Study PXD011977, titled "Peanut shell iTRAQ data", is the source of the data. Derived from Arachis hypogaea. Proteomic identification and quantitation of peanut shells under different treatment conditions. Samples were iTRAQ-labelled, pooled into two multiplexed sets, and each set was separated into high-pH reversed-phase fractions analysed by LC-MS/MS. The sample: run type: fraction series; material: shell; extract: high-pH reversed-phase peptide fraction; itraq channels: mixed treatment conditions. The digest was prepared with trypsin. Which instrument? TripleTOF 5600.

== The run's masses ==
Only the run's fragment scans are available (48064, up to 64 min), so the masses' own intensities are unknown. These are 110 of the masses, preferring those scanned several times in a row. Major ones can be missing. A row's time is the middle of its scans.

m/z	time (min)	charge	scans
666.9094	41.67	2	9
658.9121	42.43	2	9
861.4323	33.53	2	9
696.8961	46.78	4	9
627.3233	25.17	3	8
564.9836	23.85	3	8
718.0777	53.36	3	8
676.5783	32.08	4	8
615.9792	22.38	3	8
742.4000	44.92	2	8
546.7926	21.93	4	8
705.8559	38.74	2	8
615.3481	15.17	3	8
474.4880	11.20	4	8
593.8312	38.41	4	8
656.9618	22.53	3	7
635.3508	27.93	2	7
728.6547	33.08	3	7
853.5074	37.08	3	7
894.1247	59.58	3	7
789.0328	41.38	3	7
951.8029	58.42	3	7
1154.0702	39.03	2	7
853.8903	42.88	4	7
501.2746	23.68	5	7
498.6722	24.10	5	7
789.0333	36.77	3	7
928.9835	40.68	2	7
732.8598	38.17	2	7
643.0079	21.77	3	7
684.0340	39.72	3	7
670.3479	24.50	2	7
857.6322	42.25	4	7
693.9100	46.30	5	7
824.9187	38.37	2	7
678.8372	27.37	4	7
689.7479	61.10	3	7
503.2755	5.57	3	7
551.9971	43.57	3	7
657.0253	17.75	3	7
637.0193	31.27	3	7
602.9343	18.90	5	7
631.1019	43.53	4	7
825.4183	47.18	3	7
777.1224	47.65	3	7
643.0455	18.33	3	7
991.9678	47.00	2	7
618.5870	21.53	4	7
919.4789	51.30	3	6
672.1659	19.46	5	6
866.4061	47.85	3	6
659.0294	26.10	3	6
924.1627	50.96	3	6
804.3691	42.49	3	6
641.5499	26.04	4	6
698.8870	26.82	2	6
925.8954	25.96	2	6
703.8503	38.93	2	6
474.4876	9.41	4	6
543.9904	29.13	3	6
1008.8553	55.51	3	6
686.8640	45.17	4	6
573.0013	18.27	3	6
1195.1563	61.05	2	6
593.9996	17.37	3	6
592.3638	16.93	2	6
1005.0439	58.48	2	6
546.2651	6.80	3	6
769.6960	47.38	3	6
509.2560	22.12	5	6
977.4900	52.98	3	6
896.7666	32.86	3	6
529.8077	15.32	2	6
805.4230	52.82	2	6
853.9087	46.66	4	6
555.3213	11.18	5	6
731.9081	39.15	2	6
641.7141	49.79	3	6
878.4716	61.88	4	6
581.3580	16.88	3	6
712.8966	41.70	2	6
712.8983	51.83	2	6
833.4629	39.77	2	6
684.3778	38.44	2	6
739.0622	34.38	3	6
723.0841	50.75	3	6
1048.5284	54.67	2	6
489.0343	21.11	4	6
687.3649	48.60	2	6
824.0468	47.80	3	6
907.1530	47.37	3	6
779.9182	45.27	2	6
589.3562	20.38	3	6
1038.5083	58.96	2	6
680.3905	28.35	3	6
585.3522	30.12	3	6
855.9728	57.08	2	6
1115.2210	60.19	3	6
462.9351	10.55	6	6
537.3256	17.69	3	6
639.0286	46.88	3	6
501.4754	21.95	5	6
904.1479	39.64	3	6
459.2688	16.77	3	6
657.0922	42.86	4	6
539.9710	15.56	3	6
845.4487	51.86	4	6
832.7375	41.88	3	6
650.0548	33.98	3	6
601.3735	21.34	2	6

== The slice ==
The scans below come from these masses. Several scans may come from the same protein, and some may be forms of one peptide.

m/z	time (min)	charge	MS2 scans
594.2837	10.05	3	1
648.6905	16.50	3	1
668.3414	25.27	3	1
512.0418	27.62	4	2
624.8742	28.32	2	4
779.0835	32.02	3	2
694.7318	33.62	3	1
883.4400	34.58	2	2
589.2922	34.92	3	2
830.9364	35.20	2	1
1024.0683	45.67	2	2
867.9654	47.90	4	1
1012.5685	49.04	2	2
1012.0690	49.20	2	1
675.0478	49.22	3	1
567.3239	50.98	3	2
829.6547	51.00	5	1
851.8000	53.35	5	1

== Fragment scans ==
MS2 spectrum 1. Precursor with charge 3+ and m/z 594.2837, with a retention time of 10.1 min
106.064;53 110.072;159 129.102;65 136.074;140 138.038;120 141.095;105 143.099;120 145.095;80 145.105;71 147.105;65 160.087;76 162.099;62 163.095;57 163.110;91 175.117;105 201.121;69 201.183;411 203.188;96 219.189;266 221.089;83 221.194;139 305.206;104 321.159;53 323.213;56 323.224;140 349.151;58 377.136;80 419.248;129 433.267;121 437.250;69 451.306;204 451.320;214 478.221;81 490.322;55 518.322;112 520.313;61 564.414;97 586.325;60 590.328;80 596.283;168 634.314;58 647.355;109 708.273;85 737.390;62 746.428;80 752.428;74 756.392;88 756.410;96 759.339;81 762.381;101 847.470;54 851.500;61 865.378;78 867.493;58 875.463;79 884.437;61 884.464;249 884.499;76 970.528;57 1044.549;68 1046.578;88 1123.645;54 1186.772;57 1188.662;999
Best hit: [+304.2054]-GGGGGFGGGGGYGGGSYR (0.90)
Matched peaks:
ion	m/z
immonium Y	136.074
y1	175.117
y2-NH3	321.159
b2	419.248
b5	590.328
y6	596.283
b6	737.390
y7	759.339

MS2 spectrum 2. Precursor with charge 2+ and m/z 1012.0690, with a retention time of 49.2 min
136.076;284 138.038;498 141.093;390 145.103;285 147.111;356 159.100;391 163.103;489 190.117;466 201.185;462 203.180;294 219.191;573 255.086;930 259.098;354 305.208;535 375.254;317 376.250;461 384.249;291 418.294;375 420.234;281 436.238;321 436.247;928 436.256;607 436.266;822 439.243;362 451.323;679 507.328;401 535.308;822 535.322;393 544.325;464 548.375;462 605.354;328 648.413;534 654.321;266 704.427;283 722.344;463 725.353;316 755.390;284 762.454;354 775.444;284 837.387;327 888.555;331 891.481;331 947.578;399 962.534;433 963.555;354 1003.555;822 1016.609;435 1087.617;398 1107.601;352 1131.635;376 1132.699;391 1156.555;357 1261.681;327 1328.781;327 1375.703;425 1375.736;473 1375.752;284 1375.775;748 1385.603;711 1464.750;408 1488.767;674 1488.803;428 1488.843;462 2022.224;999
Best hit: [+304.2054]-MVLNEANFTNAILLR (0.99)
Matched peaks:
ion	m/z
b1	436.256
a2	507.328
b2	535.322
b3	648.413
b4	762.454
b5	891.481
y8	947.578
b6	962.534
prec-NH3++	1003.555
y11	1261.681
y12	1375.736
y13	1488.803

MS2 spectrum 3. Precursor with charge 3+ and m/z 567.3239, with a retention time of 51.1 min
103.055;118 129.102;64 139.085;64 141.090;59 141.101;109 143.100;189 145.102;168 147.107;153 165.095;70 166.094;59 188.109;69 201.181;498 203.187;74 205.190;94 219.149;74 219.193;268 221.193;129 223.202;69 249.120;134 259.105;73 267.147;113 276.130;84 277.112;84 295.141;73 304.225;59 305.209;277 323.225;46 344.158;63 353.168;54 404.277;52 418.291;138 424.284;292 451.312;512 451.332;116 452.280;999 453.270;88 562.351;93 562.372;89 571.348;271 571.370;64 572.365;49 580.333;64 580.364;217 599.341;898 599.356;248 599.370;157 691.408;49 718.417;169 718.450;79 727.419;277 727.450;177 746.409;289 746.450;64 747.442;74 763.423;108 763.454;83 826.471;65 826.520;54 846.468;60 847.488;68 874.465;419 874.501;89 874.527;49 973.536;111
Best hit: [+304.2054]-FFFQVFEK[+304.2054] (0.99)
Matched peaks:
ion	m/z
whole tag	305.209
a1	424.284
y1	451.312
b1	452.280
y2-H2O	562.351
a2	571.348
y2	580.364
b2	599.356
a3	718.417
y3	727.419
b3	746.409
a4	846.468
b4	874.465
b5	973.536

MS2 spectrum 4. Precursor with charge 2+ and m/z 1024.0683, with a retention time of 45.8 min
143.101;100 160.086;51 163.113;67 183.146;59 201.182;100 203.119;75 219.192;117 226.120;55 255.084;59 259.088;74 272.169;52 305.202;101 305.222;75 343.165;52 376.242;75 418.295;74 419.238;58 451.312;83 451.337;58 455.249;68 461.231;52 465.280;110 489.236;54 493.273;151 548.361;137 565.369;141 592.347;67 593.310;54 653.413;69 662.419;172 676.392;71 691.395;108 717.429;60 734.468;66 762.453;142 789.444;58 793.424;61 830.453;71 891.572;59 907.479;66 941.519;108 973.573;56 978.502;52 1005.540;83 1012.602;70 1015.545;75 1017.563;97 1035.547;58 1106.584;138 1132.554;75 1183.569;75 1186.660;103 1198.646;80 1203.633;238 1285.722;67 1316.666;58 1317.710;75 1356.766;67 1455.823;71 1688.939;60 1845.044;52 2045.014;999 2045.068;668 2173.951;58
Best hit: [+304.2054]-GMVVASWAPQVEILSR (0.90)
Matched peaks:
ion	m/z
a2	465.280
b2	493.273
b3	592.347
b4	691.395
b5	762.453
y8	941.519
prec-NH3++	1015.545
b7-H2O	1017.563
b7	1035.547
b8	1106.584
y10	1198.646
b9	1203.633
y13	1455.823

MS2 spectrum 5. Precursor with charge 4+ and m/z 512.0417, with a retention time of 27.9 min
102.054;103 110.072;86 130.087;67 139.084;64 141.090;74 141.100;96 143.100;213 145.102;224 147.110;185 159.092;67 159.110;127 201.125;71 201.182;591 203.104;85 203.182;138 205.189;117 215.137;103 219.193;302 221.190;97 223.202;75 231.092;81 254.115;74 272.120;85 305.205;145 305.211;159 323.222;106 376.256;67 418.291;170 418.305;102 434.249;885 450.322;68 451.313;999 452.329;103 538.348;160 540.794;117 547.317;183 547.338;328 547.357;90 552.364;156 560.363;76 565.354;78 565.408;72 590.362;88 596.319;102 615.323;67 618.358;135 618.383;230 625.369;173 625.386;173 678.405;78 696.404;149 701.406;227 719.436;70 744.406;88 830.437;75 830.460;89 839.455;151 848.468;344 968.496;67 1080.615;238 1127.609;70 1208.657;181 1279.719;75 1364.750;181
Best hit: [+304.2054]-EIATEITTSVASSK[+304.2054] (0.99)
Matched peaks:
ion	m/z
immonium E	102.054
whole tag	305.211
b1	434.249
y1	451.313
y2	538.348
b2	547.338
b3	618.383
y3	625.386
y4-H2O	678.405
b4-H2O	701.406
b4	719.436
b5-H2O	830.460
b5	848.468

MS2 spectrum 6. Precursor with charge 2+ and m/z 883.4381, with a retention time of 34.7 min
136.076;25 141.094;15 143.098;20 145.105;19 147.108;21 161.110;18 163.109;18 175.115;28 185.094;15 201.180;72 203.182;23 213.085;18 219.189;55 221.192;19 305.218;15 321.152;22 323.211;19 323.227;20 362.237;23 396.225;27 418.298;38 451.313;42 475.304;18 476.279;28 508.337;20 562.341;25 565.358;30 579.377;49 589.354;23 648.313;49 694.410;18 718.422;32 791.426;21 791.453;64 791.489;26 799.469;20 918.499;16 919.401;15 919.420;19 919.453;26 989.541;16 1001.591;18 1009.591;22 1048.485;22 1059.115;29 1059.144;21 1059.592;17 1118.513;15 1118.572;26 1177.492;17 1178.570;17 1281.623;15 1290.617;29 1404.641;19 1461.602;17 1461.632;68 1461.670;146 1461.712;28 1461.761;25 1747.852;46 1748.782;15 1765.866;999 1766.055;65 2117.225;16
Best hit: [+304.2054]-GNLEEAAEYFYR (0.90)
Matched peaks:
ion	m/z
immonium Y	136.076
y2-NH3	321.152
b1	362.237
b2	476.279
b3	589.354
y4	648.313
b6	918.499
y7	919.420
y8	1048.485
b8	1118.572
b9	1281.623
y10	1290.617
y11	1404.641
prec	1765.866

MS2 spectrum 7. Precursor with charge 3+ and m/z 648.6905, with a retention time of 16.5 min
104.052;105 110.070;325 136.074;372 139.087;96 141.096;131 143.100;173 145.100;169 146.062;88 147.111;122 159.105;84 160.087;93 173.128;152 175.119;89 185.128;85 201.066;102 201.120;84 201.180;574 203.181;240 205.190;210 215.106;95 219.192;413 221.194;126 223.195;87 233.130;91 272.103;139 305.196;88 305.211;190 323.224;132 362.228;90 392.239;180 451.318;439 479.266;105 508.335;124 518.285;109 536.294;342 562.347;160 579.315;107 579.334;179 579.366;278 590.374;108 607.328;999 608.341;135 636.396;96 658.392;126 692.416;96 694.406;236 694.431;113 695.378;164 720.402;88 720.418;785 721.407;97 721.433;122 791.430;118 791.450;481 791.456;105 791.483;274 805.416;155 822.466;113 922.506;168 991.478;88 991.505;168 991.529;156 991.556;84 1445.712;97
Best hit: [+304.2054]-SSGALAMSLQN[+0.9840]QK[+304.2054] (0.98)
Matched peaks:
ion	m/z
immonium M	104.052
whole tag	305.211
b1	392.239
y1	451.318
b3-H2O	518.285
b3	536.294
y2-NH3	562.347
y2	579.366
b4	607.328
y3	694.406
b5	720.418
b6	791.456
y4	822.466
b7	922.506
b8-H2O	991.529

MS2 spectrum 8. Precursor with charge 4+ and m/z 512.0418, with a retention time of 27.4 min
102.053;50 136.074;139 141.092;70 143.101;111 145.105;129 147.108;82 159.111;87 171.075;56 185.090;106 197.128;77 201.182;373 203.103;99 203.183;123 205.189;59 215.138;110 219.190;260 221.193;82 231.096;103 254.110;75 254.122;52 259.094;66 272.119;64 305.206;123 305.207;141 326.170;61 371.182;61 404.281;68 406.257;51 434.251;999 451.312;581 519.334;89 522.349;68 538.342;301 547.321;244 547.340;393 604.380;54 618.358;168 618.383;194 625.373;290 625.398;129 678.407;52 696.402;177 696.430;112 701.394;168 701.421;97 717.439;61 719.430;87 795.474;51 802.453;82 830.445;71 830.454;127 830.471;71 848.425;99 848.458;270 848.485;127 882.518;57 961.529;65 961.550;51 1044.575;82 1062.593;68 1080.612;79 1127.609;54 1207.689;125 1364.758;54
Same precursor as scan 5. The peaks in common include scan 5's b1, b2, b3, b4, b5, y1, y2 and y3.
Best hit: [+304.2054]-EIATEITTSVASSK[+304.2054] (0.99)
Matched peaks:
ion	m/z
immonium E	102.053
TT-H2O internal	185.090
IT-H2O internal	197.128
TT internal	203.103
IT internal	215.138
TE internal	231.096
a1	406.257
b1	434.251
y1	451.312
a2	519.334
y2	538.342
b2	547.340
b3	618.383
y3	625.373
y4-H2O	678.407
y4	696.430
b4-H2O	701.421
b4	719.430
y5	795.474
b5-H2O	830.454
b5	848.458
y6	882.518
b6	961.550
b7-H2O	1044.575
b7	1062.593

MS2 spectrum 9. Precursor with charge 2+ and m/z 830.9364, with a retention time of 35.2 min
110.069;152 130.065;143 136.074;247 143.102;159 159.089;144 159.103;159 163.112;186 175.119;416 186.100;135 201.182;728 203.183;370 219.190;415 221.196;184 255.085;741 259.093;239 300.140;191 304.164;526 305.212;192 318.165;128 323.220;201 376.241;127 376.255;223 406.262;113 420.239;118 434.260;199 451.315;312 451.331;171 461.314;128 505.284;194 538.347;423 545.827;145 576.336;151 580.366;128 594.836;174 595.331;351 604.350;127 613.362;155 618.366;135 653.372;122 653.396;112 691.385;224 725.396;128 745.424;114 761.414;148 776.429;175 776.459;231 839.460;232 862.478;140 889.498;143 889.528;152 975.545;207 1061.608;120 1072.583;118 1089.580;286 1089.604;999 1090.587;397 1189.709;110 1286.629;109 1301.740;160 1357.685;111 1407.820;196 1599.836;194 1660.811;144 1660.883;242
Best hit: [+304.2054]-AWEMPEPLLDR (0.40)
Matched peaks:
ion	m/z
y1	175.119
whole tag	305.212
b1	376.255
y7++	420.239
y5	613.362
b3	691.385
y6-NH3	725.396
y7	839.460
prec	1660.883

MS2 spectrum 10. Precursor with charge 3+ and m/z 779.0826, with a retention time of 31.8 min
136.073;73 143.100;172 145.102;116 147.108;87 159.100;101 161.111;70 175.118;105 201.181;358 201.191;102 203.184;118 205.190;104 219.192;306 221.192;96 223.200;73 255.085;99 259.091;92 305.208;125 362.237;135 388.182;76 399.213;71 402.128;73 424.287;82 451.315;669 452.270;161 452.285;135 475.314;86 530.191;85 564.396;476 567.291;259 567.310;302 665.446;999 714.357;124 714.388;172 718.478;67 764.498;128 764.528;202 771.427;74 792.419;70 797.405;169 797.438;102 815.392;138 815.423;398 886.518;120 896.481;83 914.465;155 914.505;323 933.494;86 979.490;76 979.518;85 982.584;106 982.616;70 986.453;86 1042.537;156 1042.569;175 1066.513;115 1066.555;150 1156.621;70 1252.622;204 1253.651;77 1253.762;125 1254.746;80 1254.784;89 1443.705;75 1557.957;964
Best hit: [+304.2054]-FDFTVQNDGDQVTLK[+304.2054] (0.99)
Matched peaks:
ion	m/z
NDGD internal	402.128
a1	424.287
y1	451.315
b1	452.285
y2	564.396
b2	567.310
y3	665.446
b3	714.388
y4	764.528
b4-H2O	797.405
b4	815.423
b5-H2O	896.481
b5	914.505
y14-H2O++	933.494
b6	1042.537

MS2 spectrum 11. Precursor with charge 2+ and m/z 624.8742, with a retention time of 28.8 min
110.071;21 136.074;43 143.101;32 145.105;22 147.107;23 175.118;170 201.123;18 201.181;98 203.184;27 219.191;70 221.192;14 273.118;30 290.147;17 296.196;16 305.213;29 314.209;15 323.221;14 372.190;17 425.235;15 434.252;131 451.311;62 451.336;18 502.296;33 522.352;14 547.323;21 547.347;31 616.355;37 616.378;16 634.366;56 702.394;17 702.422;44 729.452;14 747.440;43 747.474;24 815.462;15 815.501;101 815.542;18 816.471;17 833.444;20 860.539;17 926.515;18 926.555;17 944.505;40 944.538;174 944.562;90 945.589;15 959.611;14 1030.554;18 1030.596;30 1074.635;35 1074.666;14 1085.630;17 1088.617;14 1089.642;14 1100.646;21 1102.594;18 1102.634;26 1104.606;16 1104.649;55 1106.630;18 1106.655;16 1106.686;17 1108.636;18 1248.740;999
Best hit: [+304.2054]-ELSILVDR (0.99)
Matched peaks:
ion	m/z
y1	175.118
y2-NH3	273.118
y2	290.147
LSI-H2O internal	296.196
whole tag	305.213
LSI internal	314.209
y3-NH3	372.190
b1	434.252
y4	502.296
b2	547.347
prec-NH3++	616.355
b3	634.366
y6	702.422
b4-H2O	729.452
y7	815.501
b5	860.539
b6	959.611
b7	1074.635
prec	1248.740

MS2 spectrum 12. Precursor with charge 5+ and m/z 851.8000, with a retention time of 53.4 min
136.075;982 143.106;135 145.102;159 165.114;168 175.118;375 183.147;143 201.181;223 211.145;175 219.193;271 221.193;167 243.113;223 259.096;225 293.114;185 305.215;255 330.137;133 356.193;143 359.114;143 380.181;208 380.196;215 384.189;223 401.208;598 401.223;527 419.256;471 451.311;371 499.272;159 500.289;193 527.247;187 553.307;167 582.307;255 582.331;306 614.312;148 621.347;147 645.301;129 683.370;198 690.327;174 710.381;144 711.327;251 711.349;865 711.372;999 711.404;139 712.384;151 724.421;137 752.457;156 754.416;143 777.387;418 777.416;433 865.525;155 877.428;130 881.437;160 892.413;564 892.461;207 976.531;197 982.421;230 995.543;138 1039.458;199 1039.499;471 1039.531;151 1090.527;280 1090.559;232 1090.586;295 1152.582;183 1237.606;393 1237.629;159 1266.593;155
Best hit: [+304.2054]-NYEPPANFYYEVNDDSPIVQDDVNLFDYNVPER (0.90)
Matched peaks:
ion	m/z
immonium Y	136.075
y1	175.118
y6-H2O++	380.196
y3-NH3	384.189
y3	401.208
b1	419.256
y4	500.289
a3	683.370
PPANFY internal	690.327
b3	711.372
y6	777.387
y7	892.413
y8	1039.499
b7	1090.559
y9	1152.582
b8	1237.606
y10	1266.593

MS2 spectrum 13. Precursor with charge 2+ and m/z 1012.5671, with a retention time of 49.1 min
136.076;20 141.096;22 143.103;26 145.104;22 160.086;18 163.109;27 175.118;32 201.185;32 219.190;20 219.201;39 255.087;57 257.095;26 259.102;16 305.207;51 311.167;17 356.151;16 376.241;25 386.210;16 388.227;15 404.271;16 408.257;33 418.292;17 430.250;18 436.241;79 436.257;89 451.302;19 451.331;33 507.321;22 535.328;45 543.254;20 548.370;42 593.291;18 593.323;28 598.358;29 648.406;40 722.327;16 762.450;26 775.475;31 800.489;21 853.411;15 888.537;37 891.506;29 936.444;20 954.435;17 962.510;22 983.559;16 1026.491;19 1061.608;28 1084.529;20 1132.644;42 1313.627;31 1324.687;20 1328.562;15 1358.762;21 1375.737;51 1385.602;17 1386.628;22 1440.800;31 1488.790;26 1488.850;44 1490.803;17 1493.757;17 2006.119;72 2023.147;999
Best hit: [+304.2054]-MVLNEANFTNAILLR via the M+1 peak (0.99)
Matched peaks:
ion	m/z
y1	175.118
a1	408.257
b1	436.257
a2	507.321
b2	535.328
b3	648.406
b4	762.450
y7	800.489
b5	891.506
b6	962.510
y9	1061.608
y10	1132.644
b9	1324.687
y12	1375.737
y13	1488.790

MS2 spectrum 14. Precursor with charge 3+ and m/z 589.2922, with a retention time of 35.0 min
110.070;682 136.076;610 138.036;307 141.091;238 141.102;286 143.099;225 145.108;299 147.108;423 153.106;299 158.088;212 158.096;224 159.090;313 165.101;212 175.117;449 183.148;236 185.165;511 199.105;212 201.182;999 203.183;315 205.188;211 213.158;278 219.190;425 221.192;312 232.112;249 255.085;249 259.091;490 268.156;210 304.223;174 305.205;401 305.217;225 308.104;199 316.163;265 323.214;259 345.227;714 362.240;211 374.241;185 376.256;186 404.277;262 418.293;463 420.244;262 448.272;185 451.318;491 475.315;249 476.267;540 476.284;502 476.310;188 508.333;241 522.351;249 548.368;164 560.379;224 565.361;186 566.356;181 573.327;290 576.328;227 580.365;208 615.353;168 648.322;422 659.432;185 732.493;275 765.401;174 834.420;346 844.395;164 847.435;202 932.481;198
Same neutral mass as scan 6, at another charge and at about the same time. Recurring here: scan 6's b1, b2 and y4.
Best hit: [+304.2054]-GNLEEAAEYFYR (0.90)
Matched peaks:
ion	m/z
immonium Y	136.076
y1-NH3	158.096
y1	175.117
whole tag	305.217
b1	362.240
b2	476.284
y4	648.322

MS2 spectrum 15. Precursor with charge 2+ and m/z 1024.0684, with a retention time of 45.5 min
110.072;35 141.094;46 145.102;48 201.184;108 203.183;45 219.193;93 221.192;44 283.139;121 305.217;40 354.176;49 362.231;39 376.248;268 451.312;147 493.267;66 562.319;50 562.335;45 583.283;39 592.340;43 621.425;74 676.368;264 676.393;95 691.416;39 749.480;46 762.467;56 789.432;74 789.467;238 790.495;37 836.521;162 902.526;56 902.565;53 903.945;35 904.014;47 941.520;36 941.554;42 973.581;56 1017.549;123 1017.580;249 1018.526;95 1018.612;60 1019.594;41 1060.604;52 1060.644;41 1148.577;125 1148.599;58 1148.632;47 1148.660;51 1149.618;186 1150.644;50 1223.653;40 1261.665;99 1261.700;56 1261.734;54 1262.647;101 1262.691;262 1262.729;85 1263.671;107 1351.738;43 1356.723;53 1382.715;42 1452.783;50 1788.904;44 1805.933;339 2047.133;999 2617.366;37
Best hit: [+304.2054]-GMVVASWAPQVEILSR (0.90)
Matched peaks:
ion	m/z
b1	362.231
b2	493.267
b3	592.340
b4	691.416
y8	941.554
b7-H2O	1017.549
y12	1356.723
prec	2047.133
Probably co-isolated: [+304.2054]-AWNIIDMIPGQATGAYSHSQGIK[+304.2054] (3+), giving y3 621.425, b3 676.368, y4 749.480, y7 1060.604, b7 1148.599, y15 1805.933

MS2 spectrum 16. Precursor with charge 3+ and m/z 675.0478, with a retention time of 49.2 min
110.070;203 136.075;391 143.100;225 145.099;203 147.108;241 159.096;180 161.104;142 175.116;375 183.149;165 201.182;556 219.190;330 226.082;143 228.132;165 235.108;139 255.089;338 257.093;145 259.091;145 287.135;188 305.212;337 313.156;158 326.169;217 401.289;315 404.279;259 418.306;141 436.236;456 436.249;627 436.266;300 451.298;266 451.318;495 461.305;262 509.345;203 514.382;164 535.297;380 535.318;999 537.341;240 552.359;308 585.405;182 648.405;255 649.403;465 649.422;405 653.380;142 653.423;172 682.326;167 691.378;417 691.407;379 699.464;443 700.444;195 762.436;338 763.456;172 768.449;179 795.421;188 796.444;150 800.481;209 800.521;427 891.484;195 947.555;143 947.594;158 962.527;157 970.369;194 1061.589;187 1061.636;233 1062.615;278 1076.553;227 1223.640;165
The same neutral mass as scan 2, in a different charge state and at about the same time. Recurring here: that scan's b1, b2, b3, b4, b5 and b6.
Best hit: [+304.2054]-MVLNEANFTNAILLR (0.99)
Matched peaks:
ion	m/z
y1	175.116
TNA internal	287.135
whole tag	305.212
y3	401.289
b1	436.249
b2	535.318
y5	585.405
b3	648.405
y6	699.464
b4	762.436
y7	800.481
b5	891.484
y8	947.555
b6	962.527
y9	1061.589
b7	1076.553
b8	1223.640

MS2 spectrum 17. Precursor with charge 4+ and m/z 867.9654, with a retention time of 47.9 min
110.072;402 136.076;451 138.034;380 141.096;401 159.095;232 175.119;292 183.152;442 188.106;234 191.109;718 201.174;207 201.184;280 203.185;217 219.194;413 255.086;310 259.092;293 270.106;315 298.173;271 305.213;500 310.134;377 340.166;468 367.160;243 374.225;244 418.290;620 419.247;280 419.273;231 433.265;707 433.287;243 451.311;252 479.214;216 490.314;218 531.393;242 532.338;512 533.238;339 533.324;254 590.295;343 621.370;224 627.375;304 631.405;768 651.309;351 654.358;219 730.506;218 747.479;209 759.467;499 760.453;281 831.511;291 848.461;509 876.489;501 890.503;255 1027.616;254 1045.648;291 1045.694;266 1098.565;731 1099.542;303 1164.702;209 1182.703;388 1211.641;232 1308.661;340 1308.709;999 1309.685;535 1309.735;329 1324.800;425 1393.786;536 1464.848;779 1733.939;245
Best hit: [+304.2054]-NVIVTLTHAASAPPDGPSGAPLSYEVFVAQR (0.85)
Matched peaks:
ion	m/z
immonium H	110.072
immonium Y	136.076
y1	175.119
PDG internal	270.106
PLS internal	298.173
whole tag	305.213
PPDG internal	367.160
b1	419.247
SYEV internal	479.214
b9++	627.375
b3	631.405
b5	831.511
y7	848.461
b7	1045.648
y9	1098.565
y22-H2O++	1099.542
b8-H2O	1164.702
b8	1182.703
y10	1211.641
y11	1308.709
b10	1324.800
b11-H2O	1393.786
b12-H2O	1464.848

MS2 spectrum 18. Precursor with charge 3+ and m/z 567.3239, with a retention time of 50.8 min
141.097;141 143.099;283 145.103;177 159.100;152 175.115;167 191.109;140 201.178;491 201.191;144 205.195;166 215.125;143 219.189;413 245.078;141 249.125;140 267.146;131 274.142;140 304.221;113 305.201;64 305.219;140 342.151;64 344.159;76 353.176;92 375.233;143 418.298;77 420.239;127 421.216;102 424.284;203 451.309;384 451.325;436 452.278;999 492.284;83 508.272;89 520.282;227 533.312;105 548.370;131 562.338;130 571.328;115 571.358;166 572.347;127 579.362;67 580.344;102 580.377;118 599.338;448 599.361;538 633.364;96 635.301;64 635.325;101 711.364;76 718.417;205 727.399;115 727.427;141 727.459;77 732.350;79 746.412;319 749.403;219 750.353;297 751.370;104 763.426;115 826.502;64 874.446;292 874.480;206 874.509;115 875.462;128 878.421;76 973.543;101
The same precursor as scan 3 and at about the same time. Shared peaks include that scan's b1, b3, b4, b5 and y3.
Best hit: [+304.2054]-FFFQVFEK[+304.2054] (0.99)
Matched peaks:
ion	m/z
a1	424.284
y1	451.325
b1	452.278
a2	571.358
b2	599.338
a3	718.417
y3	727.427
b3	746.412
y4	826.502
b4	874.480
b5	973.543

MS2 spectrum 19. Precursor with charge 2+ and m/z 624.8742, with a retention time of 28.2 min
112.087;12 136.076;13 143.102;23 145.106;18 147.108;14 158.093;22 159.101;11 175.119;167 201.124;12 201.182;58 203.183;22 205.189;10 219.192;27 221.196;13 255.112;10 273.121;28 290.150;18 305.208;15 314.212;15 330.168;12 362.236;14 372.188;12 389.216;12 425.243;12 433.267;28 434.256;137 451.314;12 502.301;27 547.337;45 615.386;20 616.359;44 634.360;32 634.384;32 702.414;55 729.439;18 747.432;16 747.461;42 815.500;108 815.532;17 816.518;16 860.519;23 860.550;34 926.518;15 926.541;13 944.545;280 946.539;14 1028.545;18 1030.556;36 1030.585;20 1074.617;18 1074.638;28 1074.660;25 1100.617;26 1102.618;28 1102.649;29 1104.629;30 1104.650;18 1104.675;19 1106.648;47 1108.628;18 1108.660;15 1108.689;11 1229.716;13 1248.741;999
Same precursor as scan 11. Shared peaks include scan 11's b3, b5, b7, y1, y2, y4, y6 and y7.
Best hit: [+304.2054]-ELSILVDR (0.99)
Matched peaks:
ion	m/z
immonium R-NH3	112.087
y1-NH3	158.093
y1	175.119
y2-NH3	273.121
y2	290.150
y3-NH3	372.188
y3	389.216
b1	434.256
y4	502.301
b2	547.337
y5	615.386
prec-NH3++	616.359
b3	634.360
y6	702.414
b4-H2O	729.439
b4	747.461
y7	815.500
b5	860.550
b7	1074.638

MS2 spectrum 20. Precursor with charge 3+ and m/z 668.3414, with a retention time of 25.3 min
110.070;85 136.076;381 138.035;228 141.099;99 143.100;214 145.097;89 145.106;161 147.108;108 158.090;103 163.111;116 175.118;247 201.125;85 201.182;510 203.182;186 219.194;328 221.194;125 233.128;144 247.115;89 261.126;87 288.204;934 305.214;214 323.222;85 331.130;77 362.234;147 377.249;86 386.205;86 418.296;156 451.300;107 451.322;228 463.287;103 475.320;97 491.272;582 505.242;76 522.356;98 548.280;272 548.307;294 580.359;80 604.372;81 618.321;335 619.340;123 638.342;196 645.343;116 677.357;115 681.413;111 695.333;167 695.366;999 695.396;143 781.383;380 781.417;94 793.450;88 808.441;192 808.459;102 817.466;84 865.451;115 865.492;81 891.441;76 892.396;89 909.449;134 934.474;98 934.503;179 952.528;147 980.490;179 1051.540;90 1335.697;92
Best hit: [+304.2054]-GEFGIGSAAQYGSADLR (0.99)
Matched peaks:
ion	m/z
immonium Y	136.076
y1-NH3	158.090
y1	175.118
y2	288.204
whole tag	305.214
b1	362.234
y3-NH3	386.205
a2	463.287
b2	491.272
y6	618.321
b3	638.342
b4-H2O	677.357
b4	695.366
y7	781.383
b5	808.459
y8-H2O	891.441
y8	909.449
b7-H2O	934.503
y9	980.490

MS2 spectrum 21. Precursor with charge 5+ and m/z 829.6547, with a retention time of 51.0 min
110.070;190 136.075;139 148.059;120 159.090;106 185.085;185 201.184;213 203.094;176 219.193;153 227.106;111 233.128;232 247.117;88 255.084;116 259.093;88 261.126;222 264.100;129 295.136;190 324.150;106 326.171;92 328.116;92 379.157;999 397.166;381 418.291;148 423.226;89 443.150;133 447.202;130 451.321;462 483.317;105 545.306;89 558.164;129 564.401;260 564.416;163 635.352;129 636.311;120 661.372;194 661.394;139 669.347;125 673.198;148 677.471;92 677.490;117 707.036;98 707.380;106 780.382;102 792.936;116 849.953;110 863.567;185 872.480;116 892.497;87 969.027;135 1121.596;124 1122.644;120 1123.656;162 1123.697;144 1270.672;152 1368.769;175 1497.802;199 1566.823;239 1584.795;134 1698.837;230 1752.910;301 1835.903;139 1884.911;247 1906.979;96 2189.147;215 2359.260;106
Best hit: [+304.2054]-TC[+57.0215]GSK[+304.2054]PMDVNHAVLAIGYGVEGGVPYWLIK[+304.2054] (0.90)
Matched peaks:
ion	m/z
immonium H	110.070
immonium Y	136.075
immonium W	159.090
PYW internal	447.202
y1	451.321
y2	564.401
b13+++	669.347
y3	677.490
b14+++	707.036
b9++	792.936
b10++	849.953
y4	863.567
y15-H2O++	969.027
y6	1123.697
b9-H2O	1566.823
b11	1835.903
b12	1906.979

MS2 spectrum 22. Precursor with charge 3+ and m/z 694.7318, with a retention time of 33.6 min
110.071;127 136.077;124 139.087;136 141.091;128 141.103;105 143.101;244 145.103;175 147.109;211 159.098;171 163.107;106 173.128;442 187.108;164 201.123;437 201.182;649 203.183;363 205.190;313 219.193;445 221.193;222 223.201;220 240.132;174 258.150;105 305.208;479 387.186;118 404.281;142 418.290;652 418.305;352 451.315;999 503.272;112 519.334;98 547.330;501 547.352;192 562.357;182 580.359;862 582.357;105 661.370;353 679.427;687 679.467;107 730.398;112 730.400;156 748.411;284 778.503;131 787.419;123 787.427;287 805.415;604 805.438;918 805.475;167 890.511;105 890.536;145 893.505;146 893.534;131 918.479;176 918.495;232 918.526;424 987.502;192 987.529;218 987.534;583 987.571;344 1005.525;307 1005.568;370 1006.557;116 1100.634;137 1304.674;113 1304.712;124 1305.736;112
Best hit: [+304.2054]-LENSGISLADVVEK[+304.2054] (0.99)
Matched peaks:
ion	m/z
IS-CO internal	173.128
IS internal	201.123
SLAD internal	387.186
b1	418.290
y1	451.315
a2	519.334
b2	547.330
y2-H2O	562.357
y2	580.359
b3	661.370
y3	679.427
b4-H2O	730.400
b4	748.411
y4	778.503
b5-H2O	787.427
b5	805.438
y5	893.534
b6	918.526
b7-H2O	987.534
b7	1005.568
b8-H2O	1100.634
b10	1304.712

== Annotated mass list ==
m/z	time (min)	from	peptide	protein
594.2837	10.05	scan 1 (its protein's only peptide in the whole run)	[+304.2054]-GGGGGFGGGGGYGGGSYR	RRM domain-containing protein (A0A444YN73) (rests on one peptide)
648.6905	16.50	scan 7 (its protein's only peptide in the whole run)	[+304.2054]-SSGALAMSLQN[+0.9840]QK[+304.2054]	Subtilisin-like protease (A0A444ZQH8) (rests on one peptide)
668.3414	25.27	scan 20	[+304.2054]-GEFGIGSAAQYGSADLR	Thylakoid lumenal protein (A0A444Z8Z4)
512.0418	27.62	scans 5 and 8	[+304.2054]-EIATEITTSVASSK[+304.2054]	Alpha-mannosidase (A0A445C1T6)
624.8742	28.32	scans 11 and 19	[+304.2054]-ELSILVDR	Alpha-mannosidase (A0A445C1T6)
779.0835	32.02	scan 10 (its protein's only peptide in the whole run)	[+304.2054]-FDFTVQNDGDQVTLK[+304.2054]	FAS1 domain-containing protein (A0A445EWG1) (rests on one peptide)
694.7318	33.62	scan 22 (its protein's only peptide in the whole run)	[+304.2054]-LENSGISLADVVEK[+304.2054]	Glutaredoxin (Q1PCR8) (rests on one peptide)
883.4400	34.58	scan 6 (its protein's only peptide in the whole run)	[+304.2054]-GNLEEAAEYFYR	Uncharacterized protein (A0A445BH91) (rests on one peptide)
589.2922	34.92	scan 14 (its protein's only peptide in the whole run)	[+304.2054]-GNLEEAAEYFYR	Uncharacterized protein (A0A445BH91) (rests on one peptide)
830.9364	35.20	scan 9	[+304.2054]-AWEMPEPLLDR (only a guess)	Glycosyltransferase (A0A6B9V2A3), if the peptide is right
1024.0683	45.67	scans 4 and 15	[+304.2054]-GMVVASWAPQVEILSR	Glycosyltransferase (A0A6B9V2A3)
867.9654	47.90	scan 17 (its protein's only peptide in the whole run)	[+304.2054]-NVIVTLTHAASAPPDGPSGAPLSYEVFVAQR	AIG1-type G domain-containing protein (A0A445DRX5) (rests on one peptide)
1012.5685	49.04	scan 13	[+304.2054]-MVLNEANFTNAILLR via the M+1 peak	Thylakoid lumenal protein (A0A444Z8Z4)
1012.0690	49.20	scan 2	[+304.2054]-MVLNEANFTNAILLR	Thylakoid lumenal protein (A0A444Z8Z4)
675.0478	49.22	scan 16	[+304.2054]-MVLNEANFTNAILLR	Thylakoid lumenal protein (A0A444Z8Z4)
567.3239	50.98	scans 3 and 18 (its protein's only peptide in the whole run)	[+304.2054]-FFFQVFEK[+304.2054]	Bet v I/Major latex protein domain-containing protein (A0A445C4W0) (rests on one peptide)
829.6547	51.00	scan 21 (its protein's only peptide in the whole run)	[+304.2054]-TC[+57.0215]GSK[+304.2054]PMDVNHAVLAIGYGVEGGVPYWLIK[+304.2054]	Cysteine proteinase (A0A445EPK8) (rests on one peptide)
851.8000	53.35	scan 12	[+304.2054]-NYEPPANFYYEVNDDSPIVQDDVNLFDYNVPER	Alpha-mannosidase (A0A445C1T6)

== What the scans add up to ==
- Scans 2, 13, 16 and 20: 2 peptides of Thylakoid lumenal protein (Ahy_A05g025837, A0A444Z8Z4). These scans cover residues 83-99 and 156-170 of its 262 residues.
- Scans 5, 8, 11, 12 and 19: 3 peptides of Alpha-mannosidase (Ahy_A08g041172, A0A445C1T6). These scans cover residues 242-274, 732-745 and 794-801 of its 1019 residues.